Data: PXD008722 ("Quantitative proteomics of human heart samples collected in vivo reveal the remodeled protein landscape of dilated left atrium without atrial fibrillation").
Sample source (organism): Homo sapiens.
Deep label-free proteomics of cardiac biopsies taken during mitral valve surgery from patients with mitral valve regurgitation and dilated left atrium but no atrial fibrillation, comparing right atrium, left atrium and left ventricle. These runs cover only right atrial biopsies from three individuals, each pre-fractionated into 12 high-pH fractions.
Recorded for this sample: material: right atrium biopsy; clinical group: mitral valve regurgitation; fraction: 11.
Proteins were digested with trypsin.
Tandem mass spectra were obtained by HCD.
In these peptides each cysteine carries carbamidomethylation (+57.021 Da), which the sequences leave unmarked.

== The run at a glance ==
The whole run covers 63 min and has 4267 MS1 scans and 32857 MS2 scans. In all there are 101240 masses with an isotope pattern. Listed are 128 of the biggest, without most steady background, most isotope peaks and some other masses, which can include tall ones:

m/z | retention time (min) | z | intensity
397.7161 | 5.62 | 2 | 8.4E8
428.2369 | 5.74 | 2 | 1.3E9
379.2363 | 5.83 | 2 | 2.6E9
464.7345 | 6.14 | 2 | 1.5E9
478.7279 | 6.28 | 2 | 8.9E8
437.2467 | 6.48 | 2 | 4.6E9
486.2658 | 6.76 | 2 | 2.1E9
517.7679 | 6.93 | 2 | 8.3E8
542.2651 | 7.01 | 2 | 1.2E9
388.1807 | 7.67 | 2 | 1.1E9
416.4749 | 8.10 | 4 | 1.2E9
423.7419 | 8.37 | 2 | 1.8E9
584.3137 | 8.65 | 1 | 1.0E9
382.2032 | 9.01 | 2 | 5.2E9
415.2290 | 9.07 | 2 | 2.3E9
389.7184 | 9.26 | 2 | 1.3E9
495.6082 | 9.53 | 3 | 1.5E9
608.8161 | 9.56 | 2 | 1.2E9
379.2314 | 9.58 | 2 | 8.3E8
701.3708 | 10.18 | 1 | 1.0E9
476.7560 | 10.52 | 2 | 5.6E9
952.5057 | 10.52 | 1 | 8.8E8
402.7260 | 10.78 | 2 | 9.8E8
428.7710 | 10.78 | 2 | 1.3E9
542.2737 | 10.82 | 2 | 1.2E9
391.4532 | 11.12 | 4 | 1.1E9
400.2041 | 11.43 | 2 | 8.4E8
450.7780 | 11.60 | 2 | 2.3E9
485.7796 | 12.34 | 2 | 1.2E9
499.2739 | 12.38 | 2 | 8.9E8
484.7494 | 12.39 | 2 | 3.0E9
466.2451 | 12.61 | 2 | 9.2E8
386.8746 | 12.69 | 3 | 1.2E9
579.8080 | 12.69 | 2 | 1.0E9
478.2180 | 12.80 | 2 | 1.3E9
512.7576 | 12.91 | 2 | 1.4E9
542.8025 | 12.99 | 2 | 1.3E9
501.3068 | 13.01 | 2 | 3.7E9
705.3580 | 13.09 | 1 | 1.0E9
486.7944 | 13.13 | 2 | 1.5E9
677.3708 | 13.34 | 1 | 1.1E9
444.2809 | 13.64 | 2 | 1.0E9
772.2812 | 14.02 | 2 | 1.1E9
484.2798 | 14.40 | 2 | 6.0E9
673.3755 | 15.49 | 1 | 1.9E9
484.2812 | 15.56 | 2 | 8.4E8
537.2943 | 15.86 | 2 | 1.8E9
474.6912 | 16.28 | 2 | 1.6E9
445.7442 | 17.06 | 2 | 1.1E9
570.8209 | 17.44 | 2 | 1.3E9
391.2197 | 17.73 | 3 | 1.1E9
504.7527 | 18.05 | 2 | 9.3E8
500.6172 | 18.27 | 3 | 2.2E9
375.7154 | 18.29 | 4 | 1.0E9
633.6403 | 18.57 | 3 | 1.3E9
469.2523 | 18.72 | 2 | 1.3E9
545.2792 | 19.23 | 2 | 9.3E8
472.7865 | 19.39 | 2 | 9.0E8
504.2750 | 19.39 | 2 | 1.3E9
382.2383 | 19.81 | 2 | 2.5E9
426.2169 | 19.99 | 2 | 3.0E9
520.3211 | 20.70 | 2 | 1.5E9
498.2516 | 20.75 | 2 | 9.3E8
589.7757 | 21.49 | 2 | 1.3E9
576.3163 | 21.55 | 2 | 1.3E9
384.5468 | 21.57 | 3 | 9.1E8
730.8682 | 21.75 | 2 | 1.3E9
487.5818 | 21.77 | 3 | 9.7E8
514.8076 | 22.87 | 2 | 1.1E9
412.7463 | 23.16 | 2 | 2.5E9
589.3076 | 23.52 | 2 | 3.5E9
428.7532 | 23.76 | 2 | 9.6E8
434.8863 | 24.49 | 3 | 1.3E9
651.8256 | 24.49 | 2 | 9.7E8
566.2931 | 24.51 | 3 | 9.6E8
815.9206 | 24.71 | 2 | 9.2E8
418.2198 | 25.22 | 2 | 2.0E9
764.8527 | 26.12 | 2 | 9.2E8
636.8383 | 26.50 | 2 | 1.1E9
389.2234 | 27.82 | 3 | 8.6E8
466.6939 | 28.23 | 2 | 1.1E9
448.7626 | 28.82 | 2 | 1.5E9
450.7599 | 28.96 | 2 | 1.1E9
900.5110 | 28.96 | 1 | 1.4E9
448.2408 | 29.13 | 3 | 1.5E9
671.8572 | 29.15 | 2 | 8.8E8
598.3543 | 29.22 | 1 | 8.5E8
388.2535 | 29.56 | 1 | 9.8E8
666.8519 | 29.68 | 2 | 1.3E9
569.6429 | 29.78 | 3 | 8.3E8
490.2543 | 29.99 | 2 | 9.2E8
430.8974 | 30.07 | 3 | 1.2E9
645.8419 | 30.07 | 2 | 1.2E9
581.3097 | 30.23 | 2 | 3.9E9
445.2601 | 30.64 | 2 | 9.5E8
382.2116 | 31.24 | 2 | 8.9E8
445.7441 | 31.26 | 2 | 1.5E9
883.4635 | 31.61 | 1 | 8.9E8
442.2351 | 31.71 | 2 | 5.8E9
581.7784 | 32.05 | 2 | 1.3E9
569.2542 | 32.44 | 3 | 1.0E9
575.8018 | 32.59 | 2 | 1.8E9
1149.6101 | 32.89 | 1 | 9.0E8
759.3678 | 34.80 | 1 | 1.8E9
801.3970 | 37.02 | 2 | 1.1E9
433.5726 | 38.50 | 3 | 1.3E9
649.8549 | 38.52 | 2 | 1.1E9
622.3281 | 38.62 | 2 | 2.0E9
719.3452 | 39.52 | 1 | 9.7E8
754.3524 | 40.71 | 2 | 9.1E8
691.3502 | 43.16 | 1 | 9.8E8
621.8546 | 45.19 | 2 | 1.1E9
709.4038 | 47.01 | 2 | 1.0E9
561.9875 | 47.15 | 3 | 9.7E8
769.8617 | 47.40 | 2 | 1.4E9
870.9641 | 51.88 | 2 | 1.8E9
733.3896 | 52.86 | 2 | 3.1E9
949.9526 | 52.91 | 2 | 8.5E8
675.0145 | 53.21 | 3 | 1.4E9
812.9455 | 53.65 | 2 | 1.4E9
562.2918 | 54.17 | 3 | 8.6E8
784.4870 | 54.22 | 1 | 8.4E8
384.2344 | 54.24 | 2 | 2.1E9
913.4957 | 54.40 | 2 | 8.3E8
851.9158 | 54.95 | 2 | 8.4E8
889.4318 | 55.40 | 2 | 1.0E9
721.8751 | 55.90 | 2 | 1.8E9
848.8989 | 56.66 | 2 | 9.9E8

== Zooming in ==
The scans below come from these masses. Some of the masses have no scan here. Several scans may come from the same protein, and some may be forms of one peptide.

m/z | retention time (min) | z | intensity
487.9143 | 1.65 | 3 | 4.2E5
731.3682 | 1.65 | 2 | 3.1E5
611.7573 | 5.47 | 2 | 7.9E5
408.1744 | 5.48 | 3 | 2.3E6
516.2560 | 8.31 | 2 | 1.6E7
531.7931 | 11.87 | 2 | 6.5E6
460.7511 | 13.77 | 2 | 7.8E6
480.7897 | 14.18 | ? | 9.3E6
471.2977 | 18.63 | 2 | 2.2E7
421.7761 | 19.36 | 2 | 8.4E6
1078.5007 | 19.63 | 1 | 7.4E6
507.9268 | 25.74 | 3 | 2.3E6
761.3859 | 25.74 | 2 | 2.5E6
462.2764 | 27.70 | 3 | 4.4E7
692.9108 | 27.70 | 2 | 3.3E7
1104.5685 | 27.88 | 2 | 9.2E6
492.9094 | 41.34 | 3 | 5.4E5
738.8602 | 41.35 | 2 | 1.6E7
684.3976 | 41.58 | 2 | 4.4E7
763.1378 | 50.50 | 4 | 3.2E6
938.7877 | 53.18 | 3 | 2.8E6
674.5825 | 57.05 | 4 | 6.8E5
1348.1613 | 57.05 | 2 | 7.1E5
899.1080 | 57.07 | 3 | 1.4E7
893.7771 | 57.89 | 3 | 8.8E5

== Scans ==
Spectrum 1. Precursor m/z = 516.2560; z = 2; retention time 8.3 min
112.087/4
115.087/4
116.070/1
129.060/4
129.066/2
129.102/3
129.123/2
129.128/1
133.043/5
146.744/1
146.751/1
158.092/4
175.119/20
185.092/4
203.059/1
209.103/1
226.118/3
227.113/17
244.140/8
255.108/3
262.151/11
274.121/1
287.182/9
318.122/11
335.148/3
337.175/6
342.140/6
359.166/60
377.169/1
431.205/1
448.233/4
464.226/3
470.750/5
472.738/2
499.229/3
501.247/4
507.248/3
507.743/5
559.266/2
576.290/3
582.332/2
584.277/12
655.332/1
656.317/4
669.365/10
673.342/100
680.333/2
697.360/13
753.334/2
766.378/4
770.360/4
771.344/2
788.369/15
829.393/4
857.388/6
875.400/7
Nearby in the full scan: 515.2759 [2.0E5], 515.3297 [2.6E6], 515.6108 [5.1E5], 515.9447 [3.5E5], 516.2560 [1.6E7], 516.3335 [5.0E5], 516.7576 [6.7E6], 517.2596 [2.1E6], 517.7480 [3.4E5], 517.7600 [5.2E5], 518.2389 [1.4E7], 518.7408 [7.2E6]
Suggested sequence: SRDPQLCR - secure, 99%
Fragment annotation:
112.09,imm(R-NH3)
133.04,imm(C(cam))
158.09,y1-NH3
175.12,y1
226.12,PQ internal
227.11,b2-NH3
244.14,b2
274.12,LC internal
318.12,y2-NH3
335.15,y2
337.18,y5^2
342.14,b3-NH3
359.17,b3
431.21,y3-NH3
448.23,y3
464.23,y7-NH3^2
472.74,y7^2
499.23,PQLC internal
507.25,parent-H2O^2
507.74,parent-NH3^2
559.27,y4-NH3
576.29,y4
584.28,b5
656.32,y5-NH3
669.37,a6
673.34,y5
680.33,b6-NH3
697.36,b6
770.36,y6-H2O
771.34,y6-NH3
788.37,y6
829.39,a7
857.39,b7

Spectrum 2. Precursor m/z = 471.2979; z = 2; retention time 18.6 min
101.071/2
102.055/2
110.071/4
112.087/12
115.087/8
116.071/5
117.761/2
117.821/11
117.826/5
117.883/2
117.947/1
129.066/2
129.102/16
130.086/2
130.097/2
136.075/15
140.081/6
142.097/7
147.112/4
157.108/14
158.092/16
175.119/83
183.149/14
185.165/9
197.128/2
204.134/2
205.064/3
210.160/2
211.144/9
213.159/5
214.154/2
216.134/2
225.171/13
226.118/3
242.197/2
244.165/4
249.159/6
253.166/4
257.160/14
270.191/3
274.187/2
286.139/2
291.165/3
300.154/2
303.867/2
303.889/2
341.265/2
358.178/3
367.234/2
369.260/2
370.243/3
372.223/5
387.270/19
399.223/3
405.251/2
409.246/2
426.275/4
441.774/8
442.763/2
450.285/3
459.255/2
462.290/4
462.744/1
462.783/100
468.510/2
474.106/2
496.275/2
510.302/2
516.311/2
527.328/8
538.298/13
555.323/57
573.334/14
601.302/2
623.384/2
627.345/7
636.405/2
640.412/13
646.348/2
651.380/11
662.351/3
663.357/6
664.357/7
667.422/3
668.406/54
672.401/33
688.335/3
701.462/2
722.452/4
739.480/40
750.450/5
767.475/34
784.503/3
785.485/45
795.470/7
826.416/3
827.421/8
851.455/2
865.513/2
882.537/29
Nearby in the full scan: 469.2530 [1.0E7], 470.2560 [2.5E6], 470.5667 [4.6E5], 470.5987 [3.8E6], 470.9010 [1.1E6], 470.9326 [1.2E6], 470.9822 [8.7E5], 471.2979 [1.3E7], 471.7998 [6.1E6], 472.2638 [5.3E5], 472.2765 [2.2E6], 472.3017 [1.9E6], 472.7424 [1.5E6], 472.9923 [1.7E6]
Suggested sequence: RLVGEIVR - probable, 95%; RIVGELVR - outside chance, 5%
Fragment annotation (top candidate):
102.06,imm(E)
112.09,imm(R-NH3)
157.11,y1-H2O
158.09,y1-NH3
175.12,y1
185.17,LV-CO internal
213.16,LV internal
242.20,a2
253.17,b2-NH3
257.16,y2-NH3
270.19,b2
274.19,y2
286.14,VGE internal
300.15,GEI internal
341.27,a3
369.26,b3
370.24,y3-NH3
387.27,y3
399.22,LVGE internal
462.29,parent-H2O^2
462.78,parent-NH3^2
516.31,y4
527.33,a5
538.30,b5-NH3
555.32,b5
573.33,y5
640.41,a6
651.38,b6-NH3
668.41,b6
672.40,y6
739.48,a7
750.45,b7-NH3
767.48,b7
785.49,y7

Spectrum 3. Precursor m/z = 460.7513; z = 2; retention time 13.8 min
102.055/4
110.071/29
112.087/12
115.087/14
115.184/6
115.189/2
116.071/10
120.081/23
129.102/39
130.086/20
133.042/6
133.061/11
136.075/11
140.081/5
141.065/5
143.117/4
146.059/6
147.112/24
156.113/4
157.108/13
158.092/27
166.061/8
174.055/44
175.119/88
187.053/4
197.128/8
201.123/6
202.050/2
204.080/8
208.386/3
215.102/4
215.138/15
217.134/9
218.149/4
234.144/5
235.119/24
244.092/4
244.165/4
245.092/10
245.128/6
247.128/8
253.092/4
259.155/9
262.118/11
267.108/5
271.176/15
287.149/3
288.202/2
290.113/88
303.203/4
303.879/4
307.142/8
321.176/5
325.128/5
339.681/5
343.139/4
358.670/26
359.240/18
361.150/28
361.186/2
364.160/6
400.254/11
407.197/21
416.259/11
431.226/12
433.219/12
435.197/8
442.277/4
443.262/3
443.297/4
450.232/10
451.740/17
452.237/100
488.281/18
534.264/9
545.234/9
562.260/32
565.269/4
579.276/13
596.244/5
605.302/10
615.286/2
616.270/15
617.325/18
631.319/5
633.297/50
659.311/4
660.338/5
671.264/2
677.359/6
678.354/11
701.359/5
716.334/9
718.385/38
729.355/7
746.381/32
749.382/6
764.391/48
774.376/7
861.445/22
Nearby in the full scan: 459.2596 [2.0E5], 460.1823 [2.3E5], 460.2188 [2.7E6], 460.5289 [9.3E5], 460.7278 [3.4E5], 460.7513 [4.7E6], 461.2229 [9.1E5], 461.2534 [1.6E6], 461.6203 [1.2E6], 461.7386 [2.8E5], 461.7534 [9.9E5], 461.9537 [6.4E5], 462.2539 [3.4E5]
Suggested sequence: RFEEALR - secure, 99%
Fragment annotation:
102.06,imm(E)
112.09,imm(R-NH3)
120.08,imm(F)
157.11,y1-H2O
158.09,y1-NH3
175.12,y1
271.18,y2-NH3
287.15,b2-NH3
288.20,y2
359.24,y3
433.22,b3
451.74,parent-H2O^2
452.24,parent-NH3^2
488.28,y4
534.26,a4
545.23,b4-NH3
562.26,b4
605.30,a5
615.29,b5-H2O
616.27,b5-NH3
617.33,y5
633.30,b5
718.39,a6
729.36,b6-NH3
746.38,b6
764.39,y6

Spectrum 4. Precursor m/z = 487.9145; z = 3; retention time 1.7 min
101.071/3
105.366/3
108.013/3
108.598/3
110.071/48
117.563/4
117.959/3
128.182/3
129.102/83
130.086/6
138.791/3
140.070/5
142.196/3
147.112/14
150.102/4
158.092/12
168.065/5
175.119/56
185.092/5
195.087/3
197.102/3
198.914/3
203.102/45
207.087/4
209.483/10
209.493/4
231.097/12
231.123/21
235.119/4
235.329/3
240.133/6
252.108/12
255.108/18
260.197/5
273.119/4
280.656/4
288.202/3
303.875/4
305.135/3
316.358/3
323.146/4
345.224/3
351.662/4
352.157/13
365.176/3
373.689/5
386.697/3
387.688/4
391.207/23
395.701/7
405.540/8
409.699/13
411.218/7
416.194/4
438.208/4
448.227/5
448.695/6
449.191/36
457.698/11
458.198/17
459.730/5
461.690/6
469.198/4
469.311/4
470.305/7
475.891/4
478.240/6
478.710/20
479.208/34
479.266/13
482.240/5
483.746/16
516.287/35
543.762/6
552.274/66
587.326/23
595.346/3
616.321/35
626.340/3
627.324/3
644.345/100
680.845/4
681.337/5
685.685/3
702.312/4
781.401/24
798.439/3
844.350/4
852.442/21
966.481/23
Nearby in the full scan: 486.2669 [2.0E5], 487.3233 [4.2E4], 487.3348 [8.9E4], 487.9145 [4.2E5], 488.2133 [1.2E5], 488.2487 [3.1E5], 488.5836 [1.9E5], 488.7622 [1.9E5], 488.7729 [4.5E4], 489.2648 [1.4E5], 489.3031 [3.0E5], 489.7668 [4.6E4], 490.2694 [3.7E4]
Suggested sequence: TEKHNAHGAGNGLR - secure, 99%
Fragment annotation:
110.07,imm(H)
158.09,y1-NH3
175.12,y1
195.09,HG internal
203.10,a2
231.10,b2
252.11,HN internal
288.20,y2
323.15,HNA internal
345.22,y3
391.21,y8^2
409.70,b7^2
411.22,y12^3
438.21,b8^2
478.24,b4-H2O
482.24,parent-NH3^3
483.75,y10^2
516.29,y5
543.76,y11-NH3^2
552.27,y11^2
587.33,y6
616.32,y12^2
627.32,y7-NH3
644.35,y7
680.85,y13^2
681.34,b6
781.40,y8
852.44,y9
966.48,y10

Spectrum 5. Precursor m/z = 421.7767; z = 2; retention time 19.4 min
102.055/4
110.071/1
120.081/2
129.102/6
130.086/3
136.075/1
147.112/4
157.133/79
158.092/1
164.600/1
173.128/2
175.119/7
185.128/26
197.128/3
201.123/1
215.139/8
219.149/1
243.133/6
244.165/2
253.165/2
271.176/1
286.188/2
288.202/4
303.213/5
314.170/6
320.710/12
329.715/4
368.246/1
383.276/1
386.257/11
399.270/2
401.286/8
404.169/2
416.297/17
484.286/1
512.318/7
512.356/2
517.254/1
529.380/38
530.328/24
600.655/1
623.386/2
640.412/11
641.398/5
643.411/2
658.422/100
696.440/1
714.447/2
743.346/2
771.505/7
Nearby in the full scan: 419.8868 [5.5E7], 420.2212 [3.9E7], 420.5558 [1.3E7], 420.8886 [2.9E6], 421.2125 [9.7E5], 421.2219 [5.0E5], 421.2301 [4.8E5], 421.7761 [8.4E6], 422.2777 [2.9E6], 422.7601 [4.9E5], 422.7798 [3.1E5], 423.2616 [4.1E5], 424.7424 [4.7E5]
Suggested sequence: ALEILRK - favoured, 80%; AIELLRK - outside chance, 10%; ALELLRK - outside chance, 10%
Fragment annotation (top candidate):
102.06,imm(E)
129.10,y1-H2O
130.09,y1-NH3
147.11,y1
157.13,a2
185.13,b2
215.14,LE-CO internal
243.13,LE internal
286.19,y2-NH3
303.21,y2
314.17,b3
320.71,y5-H2O^2
329.72,y5^2
383.28,ILR internal
386.26,y6^2
399.27,y3-NH3
416.30,y3
512.32,EILR internal
512.36,y4-NH3
529.38,y4
640.41,y5-H2O
641.40,y5-NH3
658.42,y5
696.44,b6
771.51,y6

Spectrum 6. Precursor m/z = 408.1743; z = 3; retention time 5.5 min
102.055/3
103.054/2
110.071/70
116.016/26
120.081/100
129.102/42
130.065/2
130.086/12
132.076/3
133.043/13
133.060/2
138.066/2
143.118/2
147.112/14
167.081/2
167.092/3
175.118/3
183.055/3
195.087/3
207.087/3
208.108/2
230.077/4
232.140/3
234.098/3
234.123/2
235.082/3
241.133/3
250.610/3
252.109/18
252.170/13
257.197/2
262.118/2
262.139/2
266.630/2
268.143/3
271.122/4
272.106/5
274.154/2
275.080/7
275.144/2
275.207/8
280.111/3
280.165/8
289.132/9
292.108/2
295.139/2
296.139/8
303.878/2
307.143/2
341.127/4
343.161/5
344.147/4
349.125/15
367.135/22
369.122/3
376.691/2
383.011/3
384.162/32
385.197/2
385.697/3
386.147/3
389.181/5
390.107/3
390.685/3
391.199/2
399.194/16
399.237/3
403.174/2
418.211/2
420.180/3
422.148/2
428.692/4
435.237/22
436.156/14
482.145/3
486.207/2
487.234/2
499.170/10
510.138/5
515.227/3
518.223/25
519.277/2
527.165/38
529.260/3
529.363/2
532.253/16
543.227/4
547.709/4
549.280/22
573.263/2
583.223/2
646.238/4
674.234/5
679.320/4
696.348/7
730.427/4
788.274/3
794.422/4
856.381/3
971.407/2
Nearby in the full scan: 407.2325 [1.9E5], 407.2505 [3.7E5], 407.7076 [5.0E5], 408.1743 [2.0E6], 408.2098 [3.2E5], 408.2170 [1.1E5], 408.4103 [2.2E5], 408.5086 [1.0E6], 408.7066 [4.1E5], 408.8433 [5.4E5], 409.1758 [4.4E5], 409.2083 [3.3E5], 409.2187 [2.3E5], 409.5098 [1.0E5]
Suggested sequence: HNDCFNCKK - secure, 99%
Fragment annotation:
110.07,imm(H)
120.08,imm(F)
129.10,y1-H2O
130.09,y1-NH3
133.04,imm(C(cam))
147.11,y1
230.08,ND internal
234.10,b2-H2O
234.12,FN-CO internal
235.08,b2-NH3
252.11,b2
257.20,y2-H2O
262.12,FN internal
266.63,y4-NH3^2
275.08,NC internal
275.14,y4^2
275.21,y2
289.13,CK internal
349.13,b3-H2O
367.14,b3
390.11,NDC internal
403.17,NCK internal
418.21,y3-NH3
420.18,y6-NH3^2
422.15,CFN internal
428.69,y6^2
435.24,y3
486.21,y7^2
499.17,a4
510.14,b4-NH3
527.17,b4
532.25,y4-NH3
543.23,y8^2
549.28,y4
646.24,a5
674.23,b5
679.32,y5-NH3
696.35,y5
788.27,b6
856.38,y6
971.41,y7

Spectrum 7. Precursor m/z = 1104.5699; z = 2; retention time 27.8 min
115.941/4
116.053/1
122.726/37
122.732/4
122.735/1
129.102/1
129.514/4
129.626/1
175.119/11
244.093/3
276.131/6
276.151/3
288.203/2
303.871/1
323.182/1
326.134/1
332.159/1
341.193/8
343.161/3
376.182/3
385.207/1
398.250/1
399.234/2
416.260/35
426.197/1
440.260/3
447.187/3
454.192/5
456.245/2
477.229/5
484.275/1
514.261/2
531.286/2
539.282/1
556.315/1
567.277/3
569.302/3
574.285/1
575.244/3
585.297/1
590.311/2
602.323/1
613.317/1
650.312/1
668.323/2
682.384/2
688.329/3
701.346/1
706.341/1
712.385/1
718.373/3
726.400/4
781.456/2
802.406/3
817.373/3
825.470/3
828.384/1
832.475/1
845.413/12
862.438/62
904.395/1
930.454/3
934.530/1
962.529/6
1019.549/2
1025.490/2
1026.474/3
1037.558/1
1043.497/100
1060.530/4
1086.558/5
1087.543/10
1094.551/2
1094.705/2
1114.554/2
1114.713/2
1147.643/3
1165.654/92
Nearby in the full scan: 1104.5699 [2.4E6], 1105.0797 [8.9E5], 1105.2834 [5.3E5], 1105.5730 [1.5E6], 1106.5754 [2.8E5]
Suggested sequence: no confident match

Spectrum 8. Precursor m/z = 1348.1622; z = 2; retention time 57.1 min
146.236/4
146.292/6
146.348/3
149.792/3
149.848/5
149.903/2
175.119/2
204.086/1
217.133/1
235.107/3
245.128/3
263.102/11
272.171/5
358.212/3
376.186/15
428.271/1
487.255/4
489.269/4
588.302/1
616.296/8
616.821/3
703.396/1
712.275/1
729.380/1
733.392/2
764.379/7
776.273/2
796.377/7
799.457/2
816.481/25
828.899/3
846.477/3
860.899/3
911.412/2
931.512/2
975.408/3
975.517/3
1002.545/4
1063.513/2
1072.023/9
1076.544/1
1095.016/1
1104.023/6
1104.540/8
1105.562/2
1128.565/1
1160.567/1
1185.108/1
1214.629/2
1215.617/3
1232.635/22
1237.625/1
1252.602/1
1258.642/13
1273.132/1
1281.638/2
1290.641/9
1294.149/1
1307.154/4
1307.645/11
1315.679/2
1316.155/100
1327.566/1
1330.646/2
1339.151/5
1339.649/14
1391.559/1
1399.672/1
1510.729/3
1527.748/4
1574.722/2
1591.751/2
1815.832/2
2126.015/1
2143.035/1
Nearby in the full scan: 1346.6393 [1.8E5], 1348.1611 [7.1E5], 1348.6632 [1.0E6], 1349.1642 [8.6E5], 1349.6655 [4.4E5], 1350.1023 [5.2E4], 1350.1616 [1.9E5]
Suggested sequence: DFLLPFLEEPM(+15.99)DTEADLQFRPR - secure, 99%
Fragment annotation:
175.12,y1
217.13,PF-CO internal
235.11,a2
245.13,PF internal
263.10,b2
272.17,y2
358.21,LPF internal
376.19,b3
428.27,y3
487.26,PFLE internal
489.27,b4
616.30,PFLEE internal
703.40,y5
733.39,b6
764.38,y13-CH4SO^2
796.38,y13^2
799.46,y6-NH3
816.48,y6
828.90,y14-CH4SO^2
846.48,b7
860.90,y14^2
931.51,y7
975.52,b8
1002.55,y8
1072.02,y18-CH4SO^2
1095.02,y18-H2O^2
1104.02,y18^2
1128.57,y19-CH4SO^2
1160.57,y19^2
1214.63,y10-H2O
1215.62,y10-NH3
1232.64,y10
1258.64,y21-CH4SO^2
1281.64,y21-H2O^2
1290.64,y21^2
1316.16,parent-CH4SO^2
1330.65,b11-H2O
1339.15,parent-H2O^2
1339.65,parent-NH3^2
1399.67,b12-CH4SO
1527.75,y13-CH4SO
1574.72,y13-NH3
1591.75,y13
1815.83,b16-CH4SO
2143.04,y18-CH4SO

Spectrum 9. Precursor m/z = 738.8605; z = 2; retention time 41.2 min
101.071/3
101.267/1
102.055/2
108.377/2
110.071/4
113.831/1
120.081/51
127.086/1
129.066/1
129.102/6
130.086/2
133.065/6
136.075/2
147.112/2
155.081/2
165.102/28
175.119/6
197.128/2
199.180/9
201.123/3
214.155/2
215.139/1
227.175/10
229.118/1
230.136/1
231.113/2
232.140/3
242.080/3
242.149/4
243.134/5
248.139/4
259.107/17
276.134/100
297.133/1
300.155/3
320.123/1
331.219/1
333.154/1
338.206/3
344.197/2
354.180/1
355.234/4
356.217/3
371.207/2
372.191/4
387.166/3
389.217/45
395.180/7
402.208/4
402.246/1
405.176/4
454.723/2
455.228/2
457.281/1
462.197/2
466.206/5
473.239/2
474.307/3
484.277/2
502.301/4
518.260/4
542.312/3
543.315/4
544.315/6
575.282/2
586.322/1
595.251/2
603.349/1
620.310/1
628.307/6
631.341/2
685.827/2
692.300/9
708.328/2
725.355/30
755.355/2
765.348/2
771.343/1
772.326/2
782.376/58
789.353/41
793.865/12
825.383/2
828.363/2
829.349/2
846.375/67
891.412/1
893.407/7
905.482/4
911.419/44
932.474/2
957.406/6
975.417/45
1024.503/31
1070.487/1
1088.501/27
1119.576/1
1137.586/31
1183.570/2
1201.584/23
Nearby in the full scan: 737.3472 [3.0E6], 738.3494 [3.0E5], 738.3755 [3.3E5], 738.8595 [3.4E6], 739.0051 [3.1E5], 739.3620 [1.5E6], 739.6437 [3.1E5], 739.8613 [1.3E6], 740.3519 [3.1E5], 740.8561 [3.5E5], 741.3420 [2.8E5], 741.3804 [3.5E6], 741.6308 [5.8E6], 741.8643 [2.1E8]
Suggested sequence: FQLLEGPPESM(+15.99)GR - secure, 99%
Fragment annotation:
101.07,imm(Q)
102.06,imm(E)
120.08,imm(F)
127.09,GP-CO internal
155.08,GP internal
175.12,y1
199.18,LL-CO internal
214.16,QL-CO internal
215.14,LE-CO internal
227.18,LL internal
232.14,y2
242.15,QL internal
243.13,LE internal
248.14,a2
259.11,b2-NH3
276.13,b2
300.16,LEG internal
338.21,LLE-H2O internal
355.23,QLL internal
356.22,LLE internal
371.21,b3-H2O
372.19,b3-NH3
389.22,b3
395.18,y7^2
402.21,y4-CH4SO
466.21,y4
474.31,a4
484.28,QLLE internal
502.30,b4
595.25,y5
603.35,a5
628.31,y6-CH4SO
631.34,b5
692.30,y6
725.36,y7-CH4SO
771.34,y7-H2O
772.33,y7-NH3
782.38,y8-CH4SO
789.35,y7
828.36,y8-H2O
829.35,y8-NH3
846.38,y8
911.42,y9-CH4SO
957.41,y9-H2O
975.42,y9
1024.50,y10-CH4SO
1070.49,y10-H2O
1088.50,y10
1137.59,y11-CH4SO
1183.57,y11-H2O
1201.58,y11

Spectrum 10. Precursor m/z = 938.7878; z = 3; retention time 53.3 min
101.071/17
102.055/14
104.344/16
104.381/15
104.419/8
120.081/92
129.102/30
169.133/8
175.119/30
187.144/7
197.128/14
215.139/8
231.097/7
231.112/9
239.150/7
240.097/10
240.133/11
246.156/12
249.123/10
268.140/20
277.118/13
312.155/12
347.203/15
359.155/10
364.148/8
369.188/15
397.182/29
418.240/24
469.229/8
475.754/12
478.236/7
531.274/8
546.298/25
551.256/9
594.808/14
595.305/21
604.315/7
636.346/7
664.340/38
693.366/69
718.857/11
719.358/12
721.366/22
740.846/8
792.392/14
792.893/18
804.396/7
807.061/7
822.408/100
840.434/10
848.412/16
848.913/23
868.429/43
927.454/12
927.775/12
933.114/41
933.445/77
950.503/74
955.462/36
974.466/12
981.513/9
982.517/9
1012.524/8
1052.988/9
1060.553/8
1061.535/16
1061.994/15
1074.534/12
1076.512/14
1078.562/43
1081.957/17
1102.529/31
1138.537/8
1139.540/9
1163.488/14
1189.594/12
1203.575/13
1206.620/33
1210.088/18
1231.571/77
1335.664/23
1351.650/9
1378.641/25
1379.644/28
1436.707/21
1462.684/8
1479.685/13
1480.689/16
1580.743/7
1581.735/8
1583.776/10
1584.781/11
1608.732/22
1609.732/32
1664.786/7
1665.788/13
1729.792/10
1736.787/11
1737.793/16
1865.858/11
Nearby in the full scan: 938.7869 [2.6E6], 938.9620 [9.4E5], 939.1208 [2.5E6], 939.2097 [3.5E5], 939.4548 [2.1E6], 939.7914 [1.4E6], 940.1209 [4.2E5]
Suggested sequence: (-17.03)-QREPGLGFSFEFTEQQKEFQATAR - secure, 99%
Fragment annotation:
101.07,imm(Q)
102.06,imm(E)
120.08,imm(F)
175.12,y1
231.10,TE internal
231.11,FT-H2O internal
246.16,y2
249.12,FT internal
268.14,b2
277.12,FE internal
347.20,y3
359.16,TEQ internal
364.15,SFE internal
369.19,a3
397.18,b3
418.24,y4
469.23,b9-H2O^2
475.75,y8^2
478.24,b9^2
531.27,y9-NH3^2
546.30,y5
551.26,b5
594.81,y10-H2O^2
595.31,y10-NH3^2
636.35,a6
664.34,b6
693.37,y6
718.86,y12^2
719.36,y12^2 iso1
721.37,b7
792.39,y13^2
792.89,y13^2 iso1
804.40,y7-H2O
822.41,y7
840.43,a8
868.43,b8
933.11,parent-NH3^3
933.45,parent-NH3^3 iso1
950.50,y8
955.46,b9
1052.99,b18-NH3^2
1060.55,y9-H2O
1061.54,y9-NH3
1074.53,a10
1078.56,y9
1102.53,b10
1189.59,y10-NH3
1203.58,a11
1206.62,y10
1231.57,b11
1335.66,y11
1378.64,b12
1379.64,b12 iso1
1436.71,y12
1479.69,b13
1480.69,b13 iso1
1580.74,a14
1581.74,a14 iso1
1583.78,y13
1584.78,y13 iso1
1608.73,b14
1609.73,b14 iso1
1736.79,b15
1737.79,b15 iso1

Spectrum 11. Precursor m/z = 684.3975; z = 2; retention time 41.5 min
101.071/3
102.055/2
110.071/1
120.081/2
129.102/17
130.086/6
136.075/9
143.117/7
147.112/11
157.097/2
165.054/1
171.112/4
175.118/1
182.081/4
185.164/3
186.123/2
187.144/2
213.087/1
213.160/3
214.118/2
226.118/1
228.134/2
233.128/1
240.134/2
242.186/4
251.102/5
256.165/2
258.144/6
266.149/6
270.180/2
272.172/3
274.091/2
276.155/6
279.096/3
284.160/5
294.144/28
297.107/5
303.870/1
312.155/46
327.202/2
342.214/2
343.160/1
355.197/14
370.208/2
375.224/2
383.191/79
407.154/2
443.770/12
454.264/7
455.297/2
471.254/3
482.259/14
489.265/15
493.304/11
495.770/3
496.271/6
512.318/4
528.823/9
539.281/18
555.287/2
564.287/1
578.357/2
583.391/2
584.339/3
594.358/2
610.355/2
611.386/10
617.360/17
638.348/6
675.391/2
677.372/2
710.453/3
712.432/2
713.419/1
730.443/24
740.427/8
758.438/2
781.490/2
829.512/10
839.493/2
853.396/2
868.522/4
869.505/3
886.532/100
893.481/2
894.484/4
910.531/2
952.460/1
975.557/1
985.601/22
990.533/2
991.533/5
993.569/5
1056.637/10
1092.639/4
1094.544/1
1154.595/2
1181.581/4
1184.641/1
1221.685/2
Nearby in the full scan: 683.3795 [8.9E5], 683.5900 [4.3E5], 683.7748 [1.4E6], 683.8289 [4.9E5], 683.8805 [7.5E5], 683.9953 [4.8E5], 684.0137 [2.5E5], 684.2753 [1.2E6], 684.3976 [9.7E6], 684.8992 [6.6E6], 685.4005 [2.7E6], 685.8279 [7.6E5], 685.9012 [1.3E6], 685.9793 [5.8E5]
Suggested sequence: (-17.03)-QTVAVGVIKNVEK - secure, 99%
Fragment annotation:
101.07,imm(Q)
102.06,imm(E)
129.10,y1-H2O
130.09,y1-NH3
143.12,VA-CO internal
147.11,y1
157.10,VG internal
171.11,VA internal
185.16,VI-CO internal
186.12,NV-CO internal
213.09,b2
213.16,VI internal
214.12,NV internal
228.13,AVG internal
242.19,IK internal
256.17,VGV internal
258.14,y2-H2O
270.18,VAV internal
276.16,y2
284.16,a3
294.14,b3-H2O
312.16,b3
327.20,VAVG internal
342.21,KNV internal
343.16,NVE internal
355.20,a4
375.22,y3
383.19,b4
443.77,y8^2
454.26,a5
455.30,VIKN internal
471.25,y4-H2O
482.26,b5
489.27,y4
493.30,y9^2
528.82,y10^2
539.28,b6
578.36,y11^2
610.36,a7
617.36,y5
638.35,b7
675.39,parent-H2O^2
712.43,y6-H2O
713.42,y6-NH3
730.44,y6
829.51,y7
868.52,y8-H2O
869.51,y8-NH3
886.53,y8
975.56,b10-H2O
985.60,y9
993.57,b10
1056.64,y10
1092.64,b11
1221.69,b12

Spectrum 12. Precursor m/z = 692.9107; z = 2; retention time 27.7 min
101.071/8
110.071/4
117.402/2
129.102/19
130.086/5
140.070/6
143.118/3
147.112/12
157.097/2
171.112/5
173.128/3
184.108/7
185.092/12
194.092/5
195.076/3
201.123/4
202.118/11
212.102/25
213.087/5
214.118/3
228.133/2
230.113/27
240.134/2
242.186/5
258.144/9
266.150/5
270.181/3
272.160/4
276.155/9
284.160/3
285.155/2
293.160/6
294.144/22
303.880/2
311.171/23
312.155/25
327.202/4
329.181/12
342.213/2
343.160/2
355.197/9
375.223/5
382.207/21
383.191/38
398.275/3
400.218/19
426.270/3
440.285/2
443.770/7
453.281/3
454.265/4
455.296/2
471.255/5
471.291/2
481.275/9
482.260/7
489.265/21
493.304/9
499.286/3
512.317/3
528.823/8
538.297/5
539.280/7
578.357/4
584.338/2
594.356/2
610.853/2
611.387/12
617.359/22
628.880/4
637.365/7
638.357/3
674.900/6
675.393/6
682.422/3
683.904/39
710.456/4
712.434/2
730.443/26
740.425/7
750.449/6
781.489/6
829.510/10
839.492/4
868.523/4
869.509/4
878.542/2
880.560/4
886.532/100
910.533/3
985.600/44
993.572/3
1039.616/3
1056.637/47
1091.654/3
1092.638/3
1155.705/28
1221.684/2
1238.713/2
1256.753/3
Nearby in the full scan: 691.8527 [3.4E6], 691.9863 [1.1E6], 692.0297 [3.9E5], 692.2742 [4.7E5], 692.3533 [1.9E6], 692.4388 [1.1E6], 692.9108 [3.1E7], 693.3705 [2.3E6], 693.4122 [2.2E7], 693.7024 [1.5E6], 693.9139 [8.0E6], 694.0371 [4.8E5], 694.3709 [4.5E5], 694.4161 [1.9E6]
Against scan 11, this peptide measures about 17.03 Da heavier. Shared peaks include scan 11's y7, y8, y8^2, y9, y9^2, y10, y10^2 and y11^2. Shifted by that mass: scan 11's b2 to 230.11, b3 to 329.18, b4 to 400.22, b5 to 499.29, b12 to 1238.71.
Suggested sequence: QTVAVGVIKNVEK - secure, 99%
Fragment annotation:
101.07,a1
129.10,y1-H2O
130.09,y1-NH3
143.12,VA-CO internal
147.11,y1
157.10,VG internal
171.11,VA internal
173.13,TV-CO internal
201.12,TV internal
202.12,a2
212.10,b2-H2O
213.09,b2-NH3
214.12,NV internal
228.13,AVG internal
230.11,b2
242.19,IK internal
258.14,y2-H2O
270.18,VAV internal
272.16,TVA internal
276.16,y2
311.17,b3-H2O
312.16,b3-NH3
327.20,VAVG internal
329.18,b3
342.21,KNV internal
343.16,NVE internal
375.22,y3
382.21,b4-H2O
383.19,b4-NH3
398.28,GVIK internal
400.22,b4
443.77,y8^2
455.30,VIKN internal
471.26,y4-H2O
471.29,a5
481.28,b5-H2O
482.26,b5-NH3
489.27,y4
493.30,y9^2
499.29,b5
528.82,y10^2
538.30,b6-H2O
539.28,b6-NH3
578.36,y11^2
610.85,b12-H2O^2
617.36,y5
628.88,y12^2
637.37,b7-H2O
683.90,parent-H2O^2
712.43,y6-H2O
730.44,y6
750.45,b8-H2O
829.51,y7
868.52,y8-H2O
869.51,y8-NH3
878.54,b9-H2O
886.53,y8
985.60,y9
993.57,b10-NH3
1039.62,y10-NH3
1056.64,y10
1091.65,b11-H2O
1092.64,b11-NH3
1155.71,y11
1221.68,b12-NH3
1238.71,b12
1256.75,y12

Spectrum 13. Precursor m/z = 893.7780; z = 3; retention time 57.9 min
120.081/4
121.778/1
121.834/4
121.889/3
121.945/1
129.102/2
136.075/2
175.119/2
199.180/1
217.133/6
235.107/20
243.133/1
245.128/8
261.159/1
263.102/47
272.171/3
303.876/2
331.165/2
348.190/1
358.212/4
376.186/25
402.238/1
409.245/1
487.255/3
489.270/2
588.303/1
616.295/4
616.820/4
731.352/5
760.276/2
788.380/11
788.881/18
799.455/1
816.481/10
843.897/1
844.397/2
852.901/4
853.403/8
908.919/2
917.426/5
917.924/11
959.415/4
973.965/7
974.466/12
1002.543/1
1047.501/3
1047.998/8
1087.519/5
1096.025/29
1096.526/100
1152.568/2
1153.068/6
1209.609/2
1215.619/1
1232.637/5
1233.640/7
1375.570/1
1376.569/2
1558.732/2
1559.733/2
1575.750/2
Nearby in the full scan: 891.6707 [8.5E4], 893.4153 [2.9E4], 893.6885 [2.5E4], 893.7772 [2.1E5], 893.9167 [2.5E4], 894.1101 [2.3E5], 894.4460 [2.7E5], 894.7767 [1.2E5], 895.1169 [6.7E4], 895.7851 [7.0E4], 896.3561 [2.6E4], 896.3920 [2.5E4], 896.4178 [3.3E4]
Against scan 8, this peptide measures about 16.00 Da lighter. The peaks in common include that scan's b2, b3, b4, y1, y2, y6, y8 and y10. Shifted by that mass, divided by the ion's charge: scan 8's y13 to 1575.75, y13^2 to 788.38, y14^2 to 852.90, y18^2 to 1096.03, y19^2 to 1152.57.
Suggested sequence: DFLLPFLEEPMDTEADLQFRPR - secure, 99%
Fragment annotation:
120.08,imm(F)
175.12,y1
217.13,PF-CO internal
235.11,a2
243.13,LE internal
245.13,PF internal
261.16,FL internal
263.10,b2
272.17,y2
348.19,a3
358.21,LPF internal
376.19,b3
487.26,PFLE internal
489.27,b4
616.30,PFLEE internal
616.82,y10^2
788.38,y13^2
788.88,y13^2 iso1
799.46,y6-NH3
816.48,y6
843.90,y14-H2O^2
844.40,y14-H2O^2 iso1
852.90,y14^2
853.40,y14^2 iso1
917.43,y15^2
973.97,y16^2
974.47,y16^2 iso1
1002.54,y8
1047.50,y17^2
1087.52,y18-NH3^2
1096.03,y18^2
1152.57,y19^2
1215.62,y10-NH3
1232.64,y10
1233.64,y10 iso1
1558.73,y13-NH3
1559.73,y13-NH3 iso1
1575.75,y13

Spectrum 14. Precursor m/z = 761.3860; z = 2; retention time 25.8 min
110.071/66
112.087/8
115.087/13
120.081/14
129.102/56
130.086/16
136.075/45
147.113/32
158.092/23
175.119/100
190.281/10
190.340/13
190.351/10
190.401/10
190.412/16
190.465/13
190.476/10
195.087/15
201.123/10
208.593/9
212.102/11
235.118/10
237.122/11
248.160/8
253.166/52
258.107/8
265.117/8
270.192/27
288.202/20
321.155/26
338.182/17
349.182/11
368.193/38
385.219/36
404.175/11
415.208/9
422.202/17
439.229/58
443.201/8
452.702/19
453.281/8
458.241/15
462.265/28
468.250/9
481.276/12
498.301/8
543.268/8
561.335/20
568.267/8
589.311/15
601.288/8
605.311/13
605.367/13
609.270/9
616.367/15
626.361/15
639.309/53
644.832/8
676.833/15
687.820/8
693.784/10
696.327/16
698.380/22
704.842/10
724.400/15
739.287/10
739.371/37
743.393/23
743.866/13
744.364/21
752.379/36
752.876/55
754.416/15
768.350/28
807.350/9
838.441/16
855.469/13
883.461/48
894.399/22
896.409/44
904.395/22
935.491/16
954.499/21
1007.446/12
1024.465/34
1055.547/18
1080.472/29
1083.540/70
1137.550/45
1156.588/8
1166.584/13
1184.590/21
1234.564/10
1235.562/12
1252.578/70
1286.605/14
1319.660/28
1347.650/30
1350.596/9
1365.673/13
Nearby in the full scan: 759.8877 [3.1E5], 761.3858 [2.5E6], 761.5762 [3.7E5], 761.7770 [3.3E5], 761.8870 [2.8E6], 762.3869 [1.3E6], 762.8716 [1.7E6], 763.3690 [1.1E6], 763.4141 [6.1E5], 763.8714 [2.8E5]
Suggested sequence: LRDLQQEAETYR - secure, 99%
Fragment annotation:
112.09,imm(R-NH3)
136.08,imm(Y)
158.09,y1-NH3
175.12,y1
237.12,TY-CO internal
253.17,b2-NH3
258.11,QE internal
265.12,TY internal
270.19,b2
321.16,y2-NH3
338.18,y2
368.19,b3-NH3
385.22,b3
422.20,y3-NH3
439.23,y3
481.28,b4-NH3
498.30,b4
568.27,y4
626.36,b5
639.31,y5
696.33,y11-NH3^2
704.84,y11^2
752.38,parent-H2O^2
752.88,parent-NH3^2
754.42,b6
768.35,y6
855.47,a7
883.46,b7
896.41,y7
954.50,b8
1007.45,y8-NH3
1024.47,y8
1055.55,a9
1083.54,b9
1137.55,y9
1156.59,a10
1166.58,b10-H2O
1184.59,b10
1234.56,y10-H2O
1235.56,y10-NH3
1252.58,y10
1319.66,a11
1347.65,b11

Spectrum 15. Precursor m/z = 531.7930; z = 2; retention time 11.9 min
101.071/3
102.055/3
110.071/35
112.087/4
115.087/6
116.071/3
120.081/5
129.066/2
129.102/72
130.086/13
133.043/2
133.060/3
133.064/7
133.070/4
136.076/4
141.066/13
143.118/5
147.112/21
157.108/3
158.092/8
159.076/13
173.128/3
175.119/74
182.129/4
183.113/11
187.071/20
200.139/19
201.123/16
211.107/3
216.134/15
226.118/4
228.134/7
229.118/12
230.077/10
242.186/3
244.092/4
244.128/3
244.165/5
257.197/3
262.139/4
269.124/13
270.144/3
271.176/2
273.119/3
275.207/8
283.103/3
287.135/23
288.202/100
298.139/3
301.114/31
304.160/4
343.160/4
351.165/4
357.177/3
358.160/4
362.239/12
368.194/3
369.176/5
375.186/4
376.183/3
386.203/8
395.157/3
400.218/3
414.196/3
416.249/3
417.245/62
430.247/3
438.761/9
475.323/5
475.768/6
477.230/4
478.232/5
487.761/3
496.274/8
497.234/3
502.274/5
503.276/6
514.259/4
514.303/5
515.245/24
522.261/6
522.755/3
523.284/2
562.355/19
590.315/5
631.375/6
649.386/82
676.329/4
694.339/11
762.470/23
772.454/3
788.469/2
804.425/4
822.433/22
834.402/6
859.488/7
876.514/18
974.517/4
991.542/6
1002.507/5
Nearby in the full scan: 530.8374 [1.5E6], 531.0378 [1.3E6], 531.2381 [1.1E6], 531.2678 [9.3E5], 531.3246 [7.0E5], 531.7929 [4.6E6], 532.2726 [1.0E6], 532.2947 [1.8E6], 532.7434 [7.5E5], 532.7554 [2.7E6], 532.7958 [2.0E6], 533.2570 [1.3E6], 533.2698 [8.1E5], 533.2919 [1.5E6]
Suggested sequence: AN(+0.98)NLSSLSKK - secure, 99%
Fragment annotation:
129.10,y1-H2O
130.09,y1-NH3
147.11,y1
159.08,a2
187.07,b2
257.20,y2-H2O
273.12,a3
275.21,y2
283.10,b3-H2O
301.11,b3
343.16,N(+0.98)NL internal
362.24,y3
375.19,SSLS internal
386.20,a4
414.20,b4
416.25,SLSK internal
430.25,y8-NH3^2
438.76,y8^2
475.32,y4
487.76,y9-NH3^2
496.27,y9^2
523.28,parent-NH3^2
562.36,y5
631.38,y6-H2O
649.39,y6
762.47,y7
859.49,y8-NH3
876.51,y8
974.52,y9-NH3
991.54,y9

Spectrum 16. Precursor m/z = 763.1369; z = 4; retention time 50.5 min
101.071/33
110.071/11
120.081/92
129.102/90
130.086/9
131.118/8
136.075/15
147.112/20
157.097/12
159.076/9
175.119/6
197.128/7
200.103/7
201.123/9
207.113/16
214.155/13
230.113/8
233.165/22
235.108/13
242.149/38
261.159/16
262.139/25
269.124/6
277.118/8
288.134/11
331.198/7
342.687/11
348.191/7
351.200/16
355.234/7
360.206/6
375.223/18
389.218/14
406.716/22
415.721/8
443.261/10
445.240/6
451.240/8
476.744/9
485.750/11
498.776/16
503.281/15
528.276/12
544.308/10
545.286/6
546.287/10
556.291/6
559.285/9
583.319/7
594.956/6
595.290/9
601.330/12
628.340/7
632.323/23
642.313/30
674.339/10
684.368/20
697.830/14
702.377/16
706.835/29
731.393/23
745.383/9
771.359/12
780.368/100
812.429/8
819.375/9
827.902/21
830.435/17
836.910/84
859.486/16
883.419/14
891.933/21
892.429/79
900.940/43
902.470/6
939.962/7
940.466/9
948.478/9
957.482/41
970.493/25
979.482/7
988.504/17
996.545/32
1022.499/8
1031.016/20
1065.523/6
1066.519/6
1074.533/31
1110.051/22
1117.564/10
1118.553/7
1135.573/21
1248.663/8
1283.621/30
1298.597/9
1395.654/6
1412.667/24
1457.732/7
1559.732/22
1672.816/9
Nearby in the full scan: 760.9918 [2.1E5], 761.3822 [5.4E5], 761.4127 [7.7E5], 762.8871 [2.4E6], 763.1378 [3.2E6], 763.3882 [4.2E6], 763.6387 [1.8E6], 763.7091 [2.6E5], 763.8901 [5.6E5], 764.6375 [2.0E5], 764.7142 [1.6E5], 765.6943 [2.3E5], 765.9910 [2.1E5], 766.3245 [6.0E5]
Suggested sequence: GVKGTTGTQASFLQLFEGDDHKVEQLDK picked at isotope +1 - secure, 99%
Fragment annotation:
101.07,imm(Q)
110.07,imm(H)
120.08,imm(F)
129.10,a2
130.09,y1-NH3
147.11,y1
157.10,b2
159.08,GT internal
200.10,QA internal
207.11,SF-CO internal
214.16,LQ-CO internal
230.11,TQ internal
233.17,FL-CO internal
235.11,SF internal
242.15,LQ internal
261.16,FL internal
262.14,y2
277.12,FE internal
342.69,b8-H2O^2
348.19,SFL internal
355.23,LQL internal
375.22,y3
389.22,FLQ internal
406.72,b9-H2O^2
415.72,b9^2
443.26,b5
451.24,b10^2
485.75,b11-H2O^2
498.78,y8^2
503.28,y4
544.31,b6
556.29,y9^2
559.29,b12-H2O^2
583.32,b7-H2O
601.33,b7
632.32,y5
642.31,y11^2
684.37,b8-H2O
697.83,y12-H2O^2
702.38,b8
706.84,y12^2
731.39,y6
771.36,y13-H2O^2
780.37,y13^2
812.43,b9-H2O
827.90,y14-H2O^2
830.44,b9
836.91,y14^2
859.49,y7
891.93,y15-H2O^2
892.43,y15-NH3^2
900.94,y15^2
948.48,y16-H2O^2
957.48,y16^2
970.49,b11-H2O
988.50,b11
996.55,y8
1022.50,y17-NH3^2
1031.02,y17^2
1065.52,y18-H2O^2
1074.53,y18^2
1110.05,y19^2
1117.56,b12-H2O
1118.55,b12-NH3
1135.57,b12
1248.66,b13
1283.62,y11
1412.67,y12
1559.73,y13
1672.82,y14

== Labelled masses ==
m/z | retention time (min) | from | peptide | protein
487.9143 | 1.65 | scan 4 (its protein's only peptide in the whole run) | TEKHNAHGAGNGLR | PPM1B (rests on one peptide)
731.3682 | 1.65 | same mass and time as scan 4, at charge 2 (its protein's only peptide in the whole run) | TEKHNAHGAGNGLR | PPM1B (rests on one peptide)
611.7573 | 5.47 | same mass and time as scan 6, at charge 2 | HNDCFNCKK | FHL2
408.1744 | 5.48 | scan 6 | HNDCFNCKK | FHL2
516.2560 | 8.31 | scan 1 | SRDPQLCR | NPLOC4
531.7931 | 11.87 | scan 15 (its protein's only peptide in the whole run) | AN(+0.98)NLSSLSKK | SEC22B (rests on one peptide)
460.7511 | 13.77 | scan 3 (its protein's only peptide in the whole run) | RFEEALR | MTUS2 (rests on one peptide)
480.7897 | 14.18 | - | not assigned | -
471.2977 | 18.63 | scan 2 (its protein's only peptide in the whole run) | RLVGEIVR | NME3 (or a close relative) (rests on one peptide)
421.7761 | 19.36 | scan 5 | ALEILRK (I or L uncertain) | FAM50A (or a close relative)
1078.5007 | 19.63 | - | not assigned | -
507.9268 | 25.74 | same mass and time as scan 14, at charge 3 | LRDLQQEAETYR | GOLGA4
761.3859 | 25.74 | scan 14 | LRDLQQEAETYR | GOLGA4
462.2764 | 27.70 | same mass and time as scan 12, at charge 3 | QTVAVGVIKNVEK | EEF1A2
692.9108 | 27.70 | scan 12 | QTVAVGVIKNVEK | EEF1A2
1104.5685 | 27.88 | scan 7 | not assigned | -
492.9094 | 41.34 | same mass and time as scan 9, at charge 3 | FQLLEGPPESM(+15.99)GR | GDI1
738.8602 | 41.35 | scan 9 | FQLLEGPPESM(+15.99)GR | GDI1
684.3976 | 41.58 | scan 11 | (-17.03)-QTVAVGVIKNVEK | EEF1A2
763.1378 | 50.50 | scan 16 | GVKGTTGTQASFLQLFEGDDHKVEQLDK picked at isotope +1 | ADSL
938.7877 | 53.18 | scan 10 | (-17.03)-QREPGLGFSFEFTEQQKEFQATAR | ACADM
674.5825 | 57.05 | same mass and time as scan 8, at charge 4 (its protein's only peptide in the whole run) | DFLLPFLEEPM(+15.99)DTEADLQFRPR | PSMD3 (rests on one peptide)
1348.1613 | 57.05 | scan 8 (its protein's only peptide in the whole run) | DFLLPFLEEPM(+15.99)DTEADLQFRPR | PSMD3 (rests on one peptide)
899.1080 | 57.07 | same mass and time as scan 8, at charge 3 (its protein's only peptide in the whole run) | DFLLPFLEEPM(+15.99)DTEADLQFRPR | PSMD3 (rests on one peptide)
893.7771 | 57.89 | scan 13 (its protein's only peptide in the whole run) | DFLLPFLEEPMDTEADLQFRPR | PSMD3 (rests on one peptide)